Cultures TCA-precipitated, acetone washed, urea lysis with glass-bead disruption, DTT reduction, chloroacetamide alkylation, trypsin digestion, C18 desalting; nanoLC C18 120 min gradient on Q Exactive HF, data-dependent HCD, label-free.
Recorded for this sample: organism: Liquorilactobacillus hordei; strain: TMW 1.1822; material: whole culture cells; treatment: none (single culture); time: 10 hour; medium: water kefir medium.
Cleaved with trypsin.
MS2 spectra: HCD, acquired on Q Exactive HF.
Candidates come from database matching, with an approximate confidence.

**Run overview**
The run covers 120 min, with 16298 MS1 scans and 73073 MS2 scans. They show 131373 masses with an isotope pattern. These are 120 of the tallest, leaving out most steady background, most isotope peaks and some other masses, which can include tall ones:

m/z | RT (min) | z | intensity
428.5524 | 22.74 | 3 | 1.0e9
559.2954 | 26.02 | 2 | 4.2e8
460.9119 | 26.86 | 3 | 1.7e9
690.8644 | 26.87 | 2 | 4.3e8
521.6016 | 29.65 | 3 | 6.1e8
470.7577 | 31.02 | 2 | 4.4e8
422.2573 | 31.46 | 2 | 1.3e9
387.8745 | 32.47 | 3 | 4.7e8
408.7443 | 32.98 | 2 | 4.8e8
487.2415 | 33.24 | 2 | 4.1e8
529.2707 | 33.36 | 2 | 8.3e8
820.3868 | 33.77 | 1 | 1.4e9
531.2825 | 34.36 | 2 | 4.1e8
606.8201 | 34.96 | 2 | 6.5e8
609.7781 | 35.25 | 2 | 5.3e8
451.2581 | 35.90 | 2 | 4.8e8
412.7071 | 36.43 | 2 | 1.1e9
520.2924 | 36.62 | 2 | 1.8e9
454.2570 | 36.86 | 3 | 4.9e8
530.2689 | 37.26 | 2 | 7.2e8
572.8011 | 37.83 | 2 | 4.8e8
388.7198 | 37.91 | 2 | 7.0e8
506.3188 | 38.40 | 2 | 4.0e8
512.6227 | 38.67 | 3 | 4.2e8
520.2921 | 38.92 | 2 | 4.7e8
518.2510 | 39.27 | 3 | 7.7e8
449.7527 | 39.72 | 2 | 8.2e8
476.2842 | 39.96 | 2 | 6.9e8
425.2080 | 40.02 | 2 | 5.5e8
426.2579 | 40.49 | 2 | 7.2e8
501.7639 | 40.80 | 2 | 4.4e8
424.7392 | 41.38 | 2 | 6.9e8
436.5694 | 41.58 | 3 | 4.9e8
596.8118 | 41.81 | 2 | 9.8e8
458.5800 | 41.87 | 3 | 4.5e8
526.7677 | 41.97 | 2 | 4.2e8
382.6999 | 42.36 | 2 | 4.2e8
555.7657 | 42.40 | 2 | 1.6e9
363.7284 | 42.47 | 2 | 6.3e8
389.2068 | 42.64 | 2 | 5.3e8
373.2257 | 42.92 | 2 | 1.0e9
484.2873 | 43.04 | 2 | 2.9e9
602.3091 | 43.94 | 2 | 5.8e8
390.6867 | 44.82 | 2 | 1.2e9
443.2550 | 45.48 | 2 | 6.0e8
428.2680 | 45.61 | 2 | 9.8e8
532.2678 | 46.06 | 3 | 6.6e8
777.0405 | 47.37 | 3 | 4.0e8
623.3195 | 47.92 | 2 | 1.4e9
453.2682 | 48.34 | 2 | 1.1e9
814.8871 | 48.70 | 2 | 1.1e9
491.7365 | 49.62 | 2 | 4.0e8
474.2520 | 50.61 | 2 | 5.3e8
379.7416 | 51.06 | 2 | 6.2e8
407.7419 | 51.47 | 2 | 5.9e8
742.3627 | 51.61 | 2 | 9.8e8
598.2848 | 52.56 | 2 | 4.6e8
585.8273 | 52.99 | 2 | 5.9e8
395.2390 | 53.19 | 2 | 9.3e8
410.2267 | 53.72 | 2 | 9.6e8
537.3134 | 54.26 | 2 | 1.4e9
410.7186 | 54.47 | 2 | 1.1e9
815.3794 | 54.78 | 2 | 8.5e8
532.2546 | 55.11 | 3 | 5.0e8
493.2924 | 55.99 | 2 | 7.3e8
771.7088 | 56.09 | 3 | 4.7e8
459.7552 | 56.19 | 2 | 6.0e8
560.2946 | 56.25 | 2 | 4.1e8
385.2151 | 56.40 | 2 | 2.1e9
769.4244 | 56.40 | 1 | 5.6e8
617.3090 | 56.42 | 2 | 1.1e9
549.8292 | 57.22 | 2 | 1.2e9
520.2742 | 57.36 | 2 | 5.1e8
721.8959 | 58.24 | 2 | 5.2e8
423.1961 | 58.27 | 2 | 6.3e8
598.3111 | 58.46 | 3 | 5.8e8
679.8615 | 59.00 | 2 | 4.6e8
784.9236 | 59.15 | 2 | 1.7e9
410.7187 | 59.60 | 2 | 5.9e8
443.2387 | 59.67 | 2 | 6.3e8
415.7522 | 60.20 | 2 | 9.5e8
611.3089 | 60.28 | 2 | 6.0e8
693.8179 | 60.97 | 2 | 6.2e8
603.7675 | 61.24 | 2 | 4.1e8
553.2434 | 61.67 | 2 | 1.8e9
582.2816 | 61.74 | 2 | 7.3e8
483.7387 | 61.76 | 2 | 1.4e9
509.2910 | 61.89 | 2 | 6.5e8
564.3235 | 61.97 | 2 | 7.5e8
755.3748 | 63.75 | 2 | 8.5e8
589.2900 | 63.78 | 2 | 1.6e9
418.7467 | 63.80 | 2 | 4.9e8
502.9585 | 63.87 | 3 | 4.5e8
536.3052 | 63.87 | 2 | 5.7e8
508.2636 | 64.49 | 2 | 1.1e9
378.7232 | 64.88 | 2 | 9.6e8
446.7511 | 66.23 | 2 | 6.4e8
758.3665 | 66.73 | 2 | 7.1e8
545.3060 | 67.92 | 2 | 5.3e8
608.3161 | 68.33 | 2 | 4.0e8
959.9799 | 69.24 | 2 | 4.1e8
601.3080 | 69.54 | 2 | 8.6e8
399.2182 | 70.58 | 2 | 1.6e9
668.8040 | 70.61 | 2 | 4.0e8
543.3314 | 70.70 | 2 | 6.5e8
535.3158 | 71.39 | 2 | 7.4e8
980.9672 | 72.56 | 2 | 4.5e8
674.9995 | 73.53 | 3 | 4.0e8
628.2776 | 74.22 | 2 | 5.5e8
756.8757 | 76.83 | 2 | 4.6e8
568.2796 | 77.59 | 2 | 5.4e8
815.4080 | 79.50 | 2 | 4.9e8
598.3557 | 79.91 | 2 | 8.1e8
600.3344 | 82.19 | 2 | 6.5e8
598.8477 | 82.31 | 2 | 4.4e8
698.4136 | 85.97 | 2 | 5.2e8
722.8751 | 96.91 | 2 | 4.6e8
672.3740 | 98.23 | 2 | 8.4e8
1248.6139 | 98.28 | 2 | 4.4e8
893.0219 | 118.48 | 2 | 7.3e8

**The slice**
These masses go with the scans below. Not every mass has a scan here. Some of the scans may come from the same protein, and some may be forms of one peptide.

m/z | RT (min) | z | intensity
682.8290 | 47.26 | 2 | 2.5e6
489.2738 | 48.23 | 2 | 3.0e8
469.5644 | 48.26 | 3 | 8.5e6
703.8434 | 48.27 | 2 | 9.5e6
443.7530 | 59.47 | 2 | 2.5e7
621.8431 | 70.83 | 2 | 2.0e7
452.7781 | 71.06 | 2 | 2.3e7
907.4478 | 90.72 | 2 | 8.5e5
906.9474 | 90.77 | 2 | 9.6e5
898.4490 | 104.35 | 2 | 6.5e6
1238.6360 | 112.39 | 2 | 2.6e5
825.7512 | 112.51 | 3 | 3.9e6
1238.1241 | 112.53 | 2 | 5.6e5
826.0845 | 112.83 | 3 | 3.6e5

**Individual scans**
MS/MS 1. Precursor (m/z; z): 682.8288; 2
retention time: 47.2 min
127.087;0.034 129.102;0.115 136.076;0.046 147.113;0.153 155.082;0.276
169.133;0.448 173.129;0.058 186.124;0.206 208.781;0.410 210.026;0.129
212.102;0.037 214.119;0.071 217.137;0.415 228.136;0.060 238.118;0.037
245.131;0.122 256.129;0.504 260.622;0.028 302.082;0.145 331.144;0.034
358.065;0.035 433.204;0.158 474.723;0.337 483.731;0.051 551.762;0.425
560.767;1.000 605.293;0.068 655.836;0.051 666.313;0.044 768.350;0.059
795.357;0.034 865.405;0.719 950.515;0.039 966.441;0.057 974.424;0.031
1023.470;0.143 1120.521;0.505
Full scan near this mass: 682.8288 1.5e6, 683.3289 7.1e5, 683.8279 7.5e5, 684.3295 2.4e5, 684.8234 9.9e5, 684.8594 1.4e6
Matches:
* LMPGTPYSNQEK (prob. 99%)
Peak labels:
127.09  int PG-CO
129.10  y1-H2O+
136.08  imm. Y
147.11  y1+
155.08  int PG
217.14  a2+
238.12  int PGT-H2O
245.13  b2+
256.13  int PGT
433.20  y7++
474.72  y8-H2O++
483.73  y8++
551.76  y10-H2O++
560.77  y10++
605.29  y5+
768.35  y6+
865.41  y7+
966.44  y8+
1023.47  y9+
1120.52  y10+

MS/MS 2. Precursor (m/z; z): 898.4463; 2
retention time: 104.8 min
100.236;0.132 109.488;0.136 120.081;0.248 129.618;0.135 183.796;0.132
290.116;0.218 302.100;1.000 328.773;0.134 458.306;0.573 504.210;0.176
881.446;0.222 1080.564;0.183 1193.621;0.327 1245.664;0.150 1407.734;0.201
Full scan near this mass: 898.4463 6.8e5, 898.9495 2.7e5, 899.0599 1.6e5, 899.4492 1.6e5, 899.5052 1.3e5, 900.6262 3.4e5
Matches:
* TGMVDVLNSDYIELAR (prob. 90%)
Peak labels:
290.12  b3+
504.21  b5+
1193.62  y10+
1407.73  y12+

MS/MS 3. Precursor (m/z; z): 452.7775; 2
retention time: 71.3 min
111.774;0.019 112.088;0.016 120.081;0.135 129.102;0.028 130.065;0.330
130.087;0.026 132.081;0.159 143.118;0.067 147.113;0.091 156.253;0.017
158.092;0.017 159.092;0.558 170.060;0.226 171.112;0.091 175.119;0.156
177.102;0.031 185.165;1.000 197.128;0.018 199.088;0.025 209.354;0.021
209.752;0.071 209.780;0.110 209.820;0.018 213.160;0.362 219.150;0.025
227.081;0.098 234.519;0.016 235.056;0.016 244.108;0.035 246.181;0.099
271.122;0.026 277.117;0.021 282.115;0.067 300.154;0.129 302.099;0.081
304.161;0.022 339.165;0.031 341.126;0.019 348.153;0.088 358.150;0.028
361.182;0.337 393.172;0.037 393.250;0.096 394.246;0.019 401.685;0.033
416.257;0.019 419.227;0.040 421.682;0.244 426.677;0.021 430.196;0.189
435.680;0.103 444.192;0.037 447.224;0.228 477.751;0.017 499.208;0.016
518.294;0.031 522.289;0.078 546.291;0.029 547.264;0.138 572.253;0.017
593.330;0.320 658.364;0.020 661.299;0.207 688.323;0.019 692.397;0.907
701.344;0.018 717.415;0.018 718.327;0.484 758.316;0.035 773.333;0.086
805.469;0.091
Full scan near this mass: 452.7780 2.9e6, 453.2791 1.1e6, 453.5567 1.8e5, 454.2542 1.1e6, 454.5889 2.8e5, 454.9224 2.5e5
Matches:
* VIVAEFVK (prob. 99%)
Peak labels:
120.08  imm. F
129.10  y1-H2O+
130.09  y1-NH3+
147.11  y1+
185.17  a2+
213.16  b2+
246.18  y2+
300.15  int VAE
348.15  int AEF
393.25  y3+
447.22  int VAEF
522.29  y4+
593.33  y5+
692.40  y6+

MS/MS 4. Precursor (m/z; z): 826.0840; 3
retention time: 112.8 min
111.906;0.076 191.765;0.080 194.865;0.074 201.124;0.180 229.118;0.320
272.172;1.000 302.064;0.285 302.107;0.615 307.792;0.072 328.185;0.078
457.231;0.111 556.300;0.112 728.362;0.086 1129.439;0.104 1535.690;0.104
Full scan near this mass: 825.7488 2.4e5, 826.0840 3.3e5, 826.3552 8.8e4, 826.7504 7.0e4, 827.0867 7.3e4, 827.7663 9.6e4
Matches:
* DIIDVIPNEFTVDGFDGIKDPR picked at isotope +1 (prob. 55%)
* none of these (prob. 45%)
Peak labels:
201.12  a2+
229.12  b2+
272.17  y2+
328.19  int IDV
457.23  b4+
556.30  b5+

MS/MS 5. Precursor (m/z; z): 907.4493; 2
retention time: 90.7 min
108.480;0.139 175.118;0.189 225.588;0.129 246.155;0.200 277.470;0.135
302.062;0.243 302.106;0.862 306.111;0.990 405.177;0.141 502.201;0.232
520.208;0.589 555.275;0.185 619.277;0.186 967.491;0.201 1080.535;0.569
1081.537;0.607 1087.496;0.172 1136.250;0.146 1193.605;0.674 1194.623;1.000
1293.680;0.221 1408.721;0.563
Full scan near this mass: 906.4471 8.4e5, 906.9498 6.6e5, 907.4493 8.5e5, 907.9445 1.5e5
Matches:
* TGM[+15.9949]VDVLNSDYIELAR picked at isotope +2 (prob. 90%)
Peak labels:
175.12  y1+
246.16  y2+
306.11  b3+
405.18  b4+
502.20  b5-H2O+
520.21  b5+
555.28  b6-CH4SO+
619.28  b6+
1080.54  y9+
1081.54  y9+ iso1
1193.61  y10+

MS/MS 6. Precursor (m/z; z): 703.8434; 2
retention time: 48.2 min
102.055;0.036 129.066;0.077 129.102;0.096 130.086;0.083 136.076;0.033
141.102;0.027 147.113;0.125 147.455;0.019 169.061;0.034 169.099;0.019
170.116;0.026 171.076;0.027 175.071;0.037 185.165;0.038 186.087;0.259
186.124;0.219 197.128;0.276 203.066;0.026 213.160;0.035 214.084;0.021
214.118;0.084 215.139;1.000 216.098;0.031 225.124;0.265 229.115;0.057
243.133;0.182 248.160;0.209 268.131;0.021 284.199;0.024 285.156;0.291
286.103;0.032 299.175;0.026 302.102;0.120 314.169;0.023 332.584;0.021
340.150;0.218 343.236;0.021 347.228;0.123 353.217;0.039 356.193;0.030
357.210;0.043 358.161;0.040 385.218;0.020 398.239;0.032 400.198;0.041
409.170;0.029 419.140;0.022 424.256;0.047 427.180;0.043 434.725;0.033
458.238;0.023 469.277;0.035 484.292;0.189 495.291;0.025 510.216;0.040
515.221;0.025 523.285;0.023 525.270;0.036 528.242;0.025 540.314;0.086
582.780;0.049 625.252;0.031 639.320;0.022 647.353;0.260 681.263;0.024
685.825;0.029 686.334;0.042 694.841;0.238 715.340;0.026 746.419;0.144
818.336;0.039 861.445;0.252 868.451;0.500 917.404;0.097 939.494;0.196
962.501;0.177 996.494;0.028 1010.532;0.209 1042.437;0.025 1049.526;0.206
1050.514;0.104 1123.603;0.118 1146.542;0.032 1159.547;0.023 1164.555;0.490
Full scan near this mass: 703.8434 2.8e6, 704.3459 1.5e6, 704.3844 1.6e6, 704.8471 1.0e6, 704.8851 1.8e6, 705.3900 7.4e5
Matches:
* EIDSTDVYHVTK (prob. 99%)
Peak labels:
102.06  a1+
129.10  y1-H2O+
130.09  y1-NH3+
136.08  imm. Y
147.11  y1+
175.07  int DS-CO
203.07  int DS
215.14  a2+
225.12  b2-H2O+
243.13  b2+
248.16  y2+
340.15  b3-H2O+
347.23  y3+
358.16  b3+
400.20  int VYH
419.14  int DSTD
427.18  b4-H2O+
484.29  y4+
515.22  int DVYH
525.27  y9++
582.78  y10++
639.32  y11++
647.35  y5+
694.84  precursor-H2O++
746.42  y6+
861.45  y7+
962.50  y8+
1042.44  b9-H2O+
1049.53  y9+
1146.54  y10-H2O+
1164.56  y10+
Likely also present: GQVLAAPGSIETHK, charge 2, m/z 704.38; its peaks: b2+ 186.09, b3+ 285.16, y3+ 385.22, b4+ 398.24, b5+ 469.28, b6+ 540.31, y8+ 868.45, y9+ 939.49, y10+ 1010.53, y11+ 1123.60

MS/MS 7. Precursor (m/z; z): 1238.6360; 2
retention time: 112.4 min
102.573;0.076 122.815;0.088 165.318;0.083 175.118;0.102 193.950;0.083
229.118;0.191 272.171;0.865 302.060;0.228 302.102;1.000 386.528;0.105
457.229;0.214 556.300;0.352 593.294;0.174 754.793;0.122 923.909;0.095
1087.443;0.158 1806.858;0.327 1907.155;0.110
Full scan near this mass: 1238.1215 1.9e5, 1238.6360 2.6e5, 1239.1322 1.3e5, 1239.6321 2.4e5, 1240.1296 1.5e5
Matches:
* DIIDVIPNEFTVDGFDGIKDPR picked at isotope +1 (prob. 90%)
Peak labels:
175.12  y1+
229.12  b2+
272.17  y2+
457.23  b4+
556.30  b5+
1806.86  y16+

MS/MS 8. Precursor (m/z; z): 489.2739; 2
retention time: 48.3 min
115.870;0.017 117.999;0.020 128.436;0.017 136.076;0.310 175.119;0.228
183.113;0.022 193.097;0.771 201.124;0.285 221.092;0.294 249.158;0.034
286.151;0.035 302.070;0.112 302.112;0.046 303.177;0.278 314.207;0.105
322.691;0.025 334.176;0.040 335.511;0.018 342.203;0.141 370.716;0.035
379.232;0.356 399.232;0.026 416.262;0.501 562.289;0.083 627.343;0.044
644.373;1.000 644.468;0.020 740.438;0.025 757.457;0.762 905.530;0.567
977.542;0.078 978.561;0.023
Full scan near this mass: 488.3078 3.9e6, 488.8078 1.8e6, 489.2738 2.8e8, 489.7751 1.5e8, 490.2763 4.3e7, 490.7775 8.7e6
Matches:
* YGLQDIIR (prob. 75%)
* none of these (prob. 25%)
Peak labels:
136.08  imm. Y
175.12  y1+
193.10  a2+
221.09  b2+
322.69  y5++
334.18  b3+
342.20  int DII
370.72  y6-NH3++
379.23  y6++
399.23  y7-NH3++
627.34  y5-NH3+
644.37  y5+
740.44  y6-NH3+
757.46  y6+
977.54  precursor+

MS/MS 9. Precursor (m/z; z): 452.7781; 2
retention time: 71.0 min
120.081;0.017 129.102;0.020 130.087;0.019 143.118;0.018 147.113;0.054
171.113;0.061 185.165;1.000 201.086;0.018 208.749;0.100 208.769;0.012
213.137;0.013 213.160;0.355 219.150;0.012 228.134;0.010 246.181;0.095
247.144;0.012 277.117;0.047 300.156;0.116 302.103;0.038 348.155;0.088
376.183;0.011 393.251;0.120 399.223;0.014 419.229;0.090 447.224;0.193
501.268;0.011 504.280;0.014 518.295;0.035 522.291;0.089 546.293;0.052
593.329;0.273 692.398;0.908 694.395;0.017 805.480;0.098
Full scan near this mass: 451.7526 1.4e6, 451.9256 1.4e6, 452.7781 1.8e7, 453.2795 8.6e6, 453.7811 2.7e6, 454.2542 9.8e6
The same precursor as scan 3 and at about the same time. Recurring here: that scan's b2+, y1+, y2+, y3+, y4+, y5+ and y6+.
Matches:
* VIVAEFVK (prob. 99%)
Peak labels:
120.08  imm. F
129.10  y1-H2O+
130.09  y1-NH3+
143.12  int VA-CO
147.11  y1+
171.11  int VA
185.17  a2+
201.09  int AE
213.16  b2+
219.15  int FV-CO
246.18  y2+
247.14  int FV
277.12  int EF
300.16  int VAE
348.16  int AEF
376.18  int EFV
393.25  y3+
447.22  int VAEF
504.28  y4-H2O+
522.29  y4+
593.33  y5+
692.40  y6+
805.48  y7+

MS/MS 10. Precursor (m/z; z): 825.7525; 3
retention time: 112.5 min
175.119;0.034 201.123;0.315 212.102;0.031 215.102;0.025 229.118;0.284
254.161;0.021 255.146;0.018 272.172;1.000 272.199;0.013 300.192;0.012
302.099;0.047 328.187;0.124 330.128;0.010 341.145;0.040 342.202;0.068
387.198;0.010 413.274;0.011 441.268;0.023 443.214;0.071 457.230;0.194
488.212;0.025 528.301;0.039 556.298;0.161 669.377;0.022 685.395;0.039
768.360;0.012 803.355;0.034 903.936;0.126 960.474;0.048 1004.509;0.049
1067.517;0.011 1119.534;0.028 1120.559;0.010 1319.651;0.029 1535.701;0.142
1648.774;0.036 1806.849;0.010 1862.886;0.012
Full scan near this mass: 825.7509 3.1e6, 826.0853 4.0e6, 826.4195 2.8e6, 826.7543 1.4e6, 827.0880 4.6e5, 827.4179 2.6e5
Matches:
* DIIDVIPNEFTVDGFDGIKDPR (prob. 99%)
Peak labels:
175.12  y1+
201.12  a2+
212.10  int PN
215.10  int DV
229.12  b2+
254.16  y2-H2O+
255.15  y2-NH3+
272.17  y2+
328.19  int IDV
341.15  int PNE
342.20  b3+
387.20  y3+
441.27  int IIDV
457.23  b4+
488.21  int PNEF
528.30  a5+
556.30  b5+
669.38  b6+
685.40  y6+
903.94  y16++
960.47  y17++
1004.51  y9+
1067.52  y19++
1119.53  y10+
1319.65  y12+
1806.85  y16+

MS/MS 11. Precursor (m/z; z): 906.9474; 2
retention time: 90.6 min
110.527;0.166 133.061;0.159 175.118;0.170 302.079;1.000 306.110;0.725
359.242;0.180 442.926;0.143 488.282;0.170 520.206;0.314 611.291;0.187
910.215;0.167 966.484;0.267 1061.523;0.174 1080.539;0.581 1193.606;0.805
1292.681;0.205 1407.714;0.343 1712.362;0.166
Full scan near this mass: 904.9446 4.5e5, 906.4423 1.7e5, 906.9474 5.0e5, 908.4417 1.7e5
Matches:
* TGM[+15.9949]VDVLNSDYIELAR picked at isotope +1 (prob. 99%)
Peak labels:
175.12  y1+
306.11  b3+
359.24  y3+
488.28  y4+
520.21  b5+
966.48  y8+
1080.54  y9+
1193.61  y10+
1292.68  y11+
1407.71  y12+

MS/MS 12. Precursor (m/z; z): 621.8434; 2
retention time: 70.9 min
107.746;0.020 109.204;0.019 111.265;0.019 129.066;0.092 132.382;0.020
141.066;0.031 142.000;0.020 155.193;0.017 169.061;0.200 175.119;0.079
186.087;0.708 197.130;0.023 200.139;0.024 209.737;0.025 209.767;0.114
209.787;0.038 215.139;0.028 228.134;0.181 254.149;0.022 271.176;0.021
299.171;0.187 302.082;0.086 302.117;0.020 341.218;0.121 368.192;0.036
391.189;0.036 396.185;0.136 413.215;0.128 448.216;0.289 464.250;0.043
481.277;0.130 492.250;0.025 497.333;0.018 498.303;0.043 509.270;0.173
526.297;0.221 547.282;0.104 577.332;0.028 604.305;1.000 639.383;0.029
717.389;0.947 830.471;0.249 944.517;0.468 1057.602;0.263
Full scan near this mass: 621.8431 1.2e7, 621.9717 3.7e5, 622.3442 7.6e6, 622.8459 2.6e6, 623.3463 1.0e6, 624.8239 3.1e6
Matches:
* GQLNIIGVGSER (prob. 99%)
Peak labels:
169.06  b2-NH3+
175.12  y1+
186.09  b2+
200.14  int LN-CO
228.13  int LN
271.18  a3+
299.17  b3+
341.22  int LNI
391.19  y3+
396.19  b4-NH3+
413.22  b4+
448.22  y4+
464.25  y9-NH3++
498.30  a5+
509.27  b5-NH3+
526.30  b5+
547.28  y5+
604.31  y6+
639.38  b6+
717.39  y7+
830.47  y8+
944.52  y9+
1057.60  y10+

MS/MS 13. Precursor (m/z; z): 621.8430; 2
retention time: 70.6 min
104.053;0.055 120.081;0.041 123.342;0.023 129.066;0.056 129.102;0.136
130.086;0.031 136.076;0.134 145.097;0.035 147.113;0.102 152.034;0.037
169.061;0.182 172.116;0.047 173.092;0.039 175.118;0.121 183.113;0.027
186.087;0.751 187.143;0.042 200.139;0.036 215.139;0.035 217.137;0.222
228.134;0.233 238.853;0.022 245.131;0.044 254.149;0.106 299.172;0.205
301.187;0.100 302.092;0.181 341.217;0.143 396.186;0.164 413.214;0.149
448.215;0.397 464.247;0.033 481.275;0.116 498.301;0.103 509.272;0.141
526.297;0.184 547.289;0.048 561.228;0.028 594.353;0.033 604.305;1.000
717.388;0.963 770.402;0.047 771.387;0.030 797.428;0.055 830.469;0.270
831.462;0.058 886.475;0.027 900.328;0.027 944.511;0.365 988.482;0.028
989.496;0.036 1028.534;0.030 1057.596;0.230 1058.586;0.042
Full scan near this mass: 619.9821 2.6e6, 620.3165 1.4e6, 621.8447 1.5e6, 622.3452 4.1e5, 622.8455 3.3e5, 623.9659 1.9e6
The same precursor as scan 12 and at about the same time. The peaks in common include that scan's y1+, y4+, y5+, y6+, y7+, y8+, y9+ and y10+.
Matches:
* GQLNIIGVGSER (prob. 99%)
Peak labels:
169.06  b2-NH3+
175.12  y1+
186.09  b2+
200.14  int LN-CO
228.13  int LN
299.17  b3+
341.22  int LNI
396.19  b4-NH3+
413.21  b4+
448.22  y4+
464.25  y9-NH3++
498.30  a5+
509.27  b5-NH3+
526.30  b5+
547.29  y5+
604.31  y6+
717.39  y7+
830.47  y8+
944.51  y9+
1057.60  y10+

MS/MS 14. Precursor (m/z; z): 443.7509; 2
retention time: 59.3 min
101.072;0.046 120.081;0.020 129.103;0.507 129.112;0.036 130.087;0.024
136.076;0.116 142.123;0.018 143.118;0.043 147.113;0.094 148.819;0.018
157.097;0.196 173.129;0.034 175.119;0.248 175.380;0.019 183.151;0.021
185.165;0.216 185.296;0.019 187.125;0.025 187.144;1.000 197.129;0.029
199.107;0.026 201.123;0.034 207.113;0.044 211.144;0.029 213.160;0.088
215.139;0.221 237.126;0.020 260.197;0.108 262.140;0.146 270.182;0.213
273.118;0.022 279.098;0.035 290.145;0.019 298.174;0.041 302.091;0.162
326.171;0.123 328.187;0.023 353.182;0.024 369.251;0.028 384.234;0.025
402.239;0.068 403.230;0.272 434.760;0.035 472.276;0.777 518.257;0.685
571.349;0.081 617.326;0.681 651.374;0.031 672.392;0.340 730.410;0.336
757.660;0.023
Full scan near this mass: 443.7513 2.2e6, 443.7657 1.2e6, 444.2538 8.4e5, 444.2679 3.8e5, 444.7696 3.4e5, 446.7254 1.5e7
Matches:
* GVIVDIDR (prob. 99%)
Peak labels:
129.10  a2+
129.11  imm. R
157.10  b2+
175.12  y1+
185.17  int VI-CO
213.16  int VI
270.18  b3+
273.12  y2-NH3+
290.15  y2+
328.19  int IVD
369.25  b4+
403.23  y3+
518.26  y4+
617.33  y5+
730.41  y6+

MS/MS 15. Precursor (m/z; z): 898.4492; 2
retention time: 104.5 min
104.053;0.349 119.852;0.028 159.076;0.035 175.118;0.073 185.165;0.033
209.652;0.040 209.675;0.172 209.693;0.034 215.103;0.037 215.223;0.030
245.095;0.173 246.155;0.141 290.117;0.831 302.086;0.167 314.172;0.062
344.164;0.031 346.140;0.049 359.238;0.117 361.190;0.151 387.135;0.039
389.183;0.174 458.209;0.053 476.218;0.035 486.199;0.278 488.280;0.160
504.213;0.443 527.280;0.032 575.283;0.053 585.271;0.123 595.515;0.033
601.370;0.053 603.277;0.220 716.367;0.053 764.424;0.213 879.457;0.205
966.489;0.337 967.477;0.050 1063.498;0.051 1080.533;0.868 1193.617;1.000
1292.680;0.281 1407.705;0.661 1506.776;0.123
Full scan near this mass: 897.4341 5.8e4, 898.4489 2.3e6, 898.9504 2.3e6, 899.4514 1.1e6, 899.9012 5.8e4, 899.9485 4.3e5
Same precursor as scan 2 and at about the same time. Shared peaks include scan 2's b3+, b5+, y10+ and y12+.
Matches:
* TGMVDVLNSDYIELAR (prob. 99%)
Peak labels:
104.05  imm. M
159.08  b2+
175.12  y1+
215.10  int VD
246.16  y2+
290.12  b3+
314.17  int VDV
346.14  int MVD
359.24  y3+
361.19  a4+
389.18  b4+
476.22  a5+
486.20  b5-H2O+
488.28  y4+
504.21  b5+
575.28  a6+
585.27  b6-H2O+
601.37  y5+
603.28  b6+
716.37  b7+
764.42  y6+
879.46  y7+
966.49  y8+
1063.50  y9-NH3+
1080.53  y9+
1193.62  y10+
1292.68  y11+
1407.71  y12+
1506.78  y13+

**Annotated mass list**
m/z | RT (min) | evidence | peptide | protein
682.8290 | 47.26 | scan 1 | LMPGTPYSNQEK | Peptide ABC transporter permease (A0A3S6QRS2)
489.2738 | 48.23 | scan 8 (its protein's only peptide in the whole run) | YGLQDIIR (uncertain) | CDC45, if the peptide is right (rests on one peptide)
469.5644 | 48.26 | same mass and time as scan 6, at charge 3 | EIDSTDVYHVTK | ftsA
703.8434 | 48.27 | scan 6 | EIDSTDVYHVTK | ftsA
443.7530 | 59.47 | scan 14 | GVIVDIDR | ftsA
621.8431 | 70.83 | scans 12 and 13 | GQLNIIGVGSER | ftsA
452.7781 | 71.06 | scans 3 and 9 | VIVAEFVK | ftsA
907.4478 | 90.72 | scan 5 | TGM[+15.9949]VDVLNSDYIELAR picked at isotope +2 | Peptide ABC transporter permease (A0A3S6QRS2)
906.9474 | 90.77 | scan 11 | TGM[+15.9949]VDVLNSDYIELAR picked at isotope +1 | Peptide ABC transporter permease (A0A3S6QRS2)
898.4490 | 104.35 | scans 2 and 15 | TGMVDVLNSDYIELAR | Peptide ABC transporter permease (A0A3S6QRS2)
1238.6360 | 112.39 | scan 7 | DIIDVIPNEFTVDGFDGIKDPR picked at isotope +1 | ftsA
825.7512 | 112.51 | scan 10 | DIIDVIPNEFTVDGFDGIKDPR | ftsA
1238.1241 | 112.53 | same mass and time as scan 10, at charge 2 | DIIDVIPNEFTVDGFDGIKDPR | ftsA
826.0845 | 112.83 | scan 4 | DIIDVIPNEFTVDGFDGIKDPR picked at isotope +1 (uncertain) | ftsA, if the peptide is right

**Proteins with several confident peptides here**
- Scans 1, 2, 5, 11 and 15: 2 peptides of Peptide ABC transporter permease (BSQ49_01065, A0A3S6QRS2, Liquorilactobacillus hordei). These scans cover residues 29-40 and 193-208 of its 309 residues.
- Scans 3, 6, 7, 9, 10, 12, 13 and 14: 5 peptides of Cell division protein FtsA (ftsA, A0A3S6QPR8, Liquorilactobacillus hordei). These scans cover residues 19-38, 45-52, 104-115 and 127-148 of its 439 residues. Scan 4 may belong here too.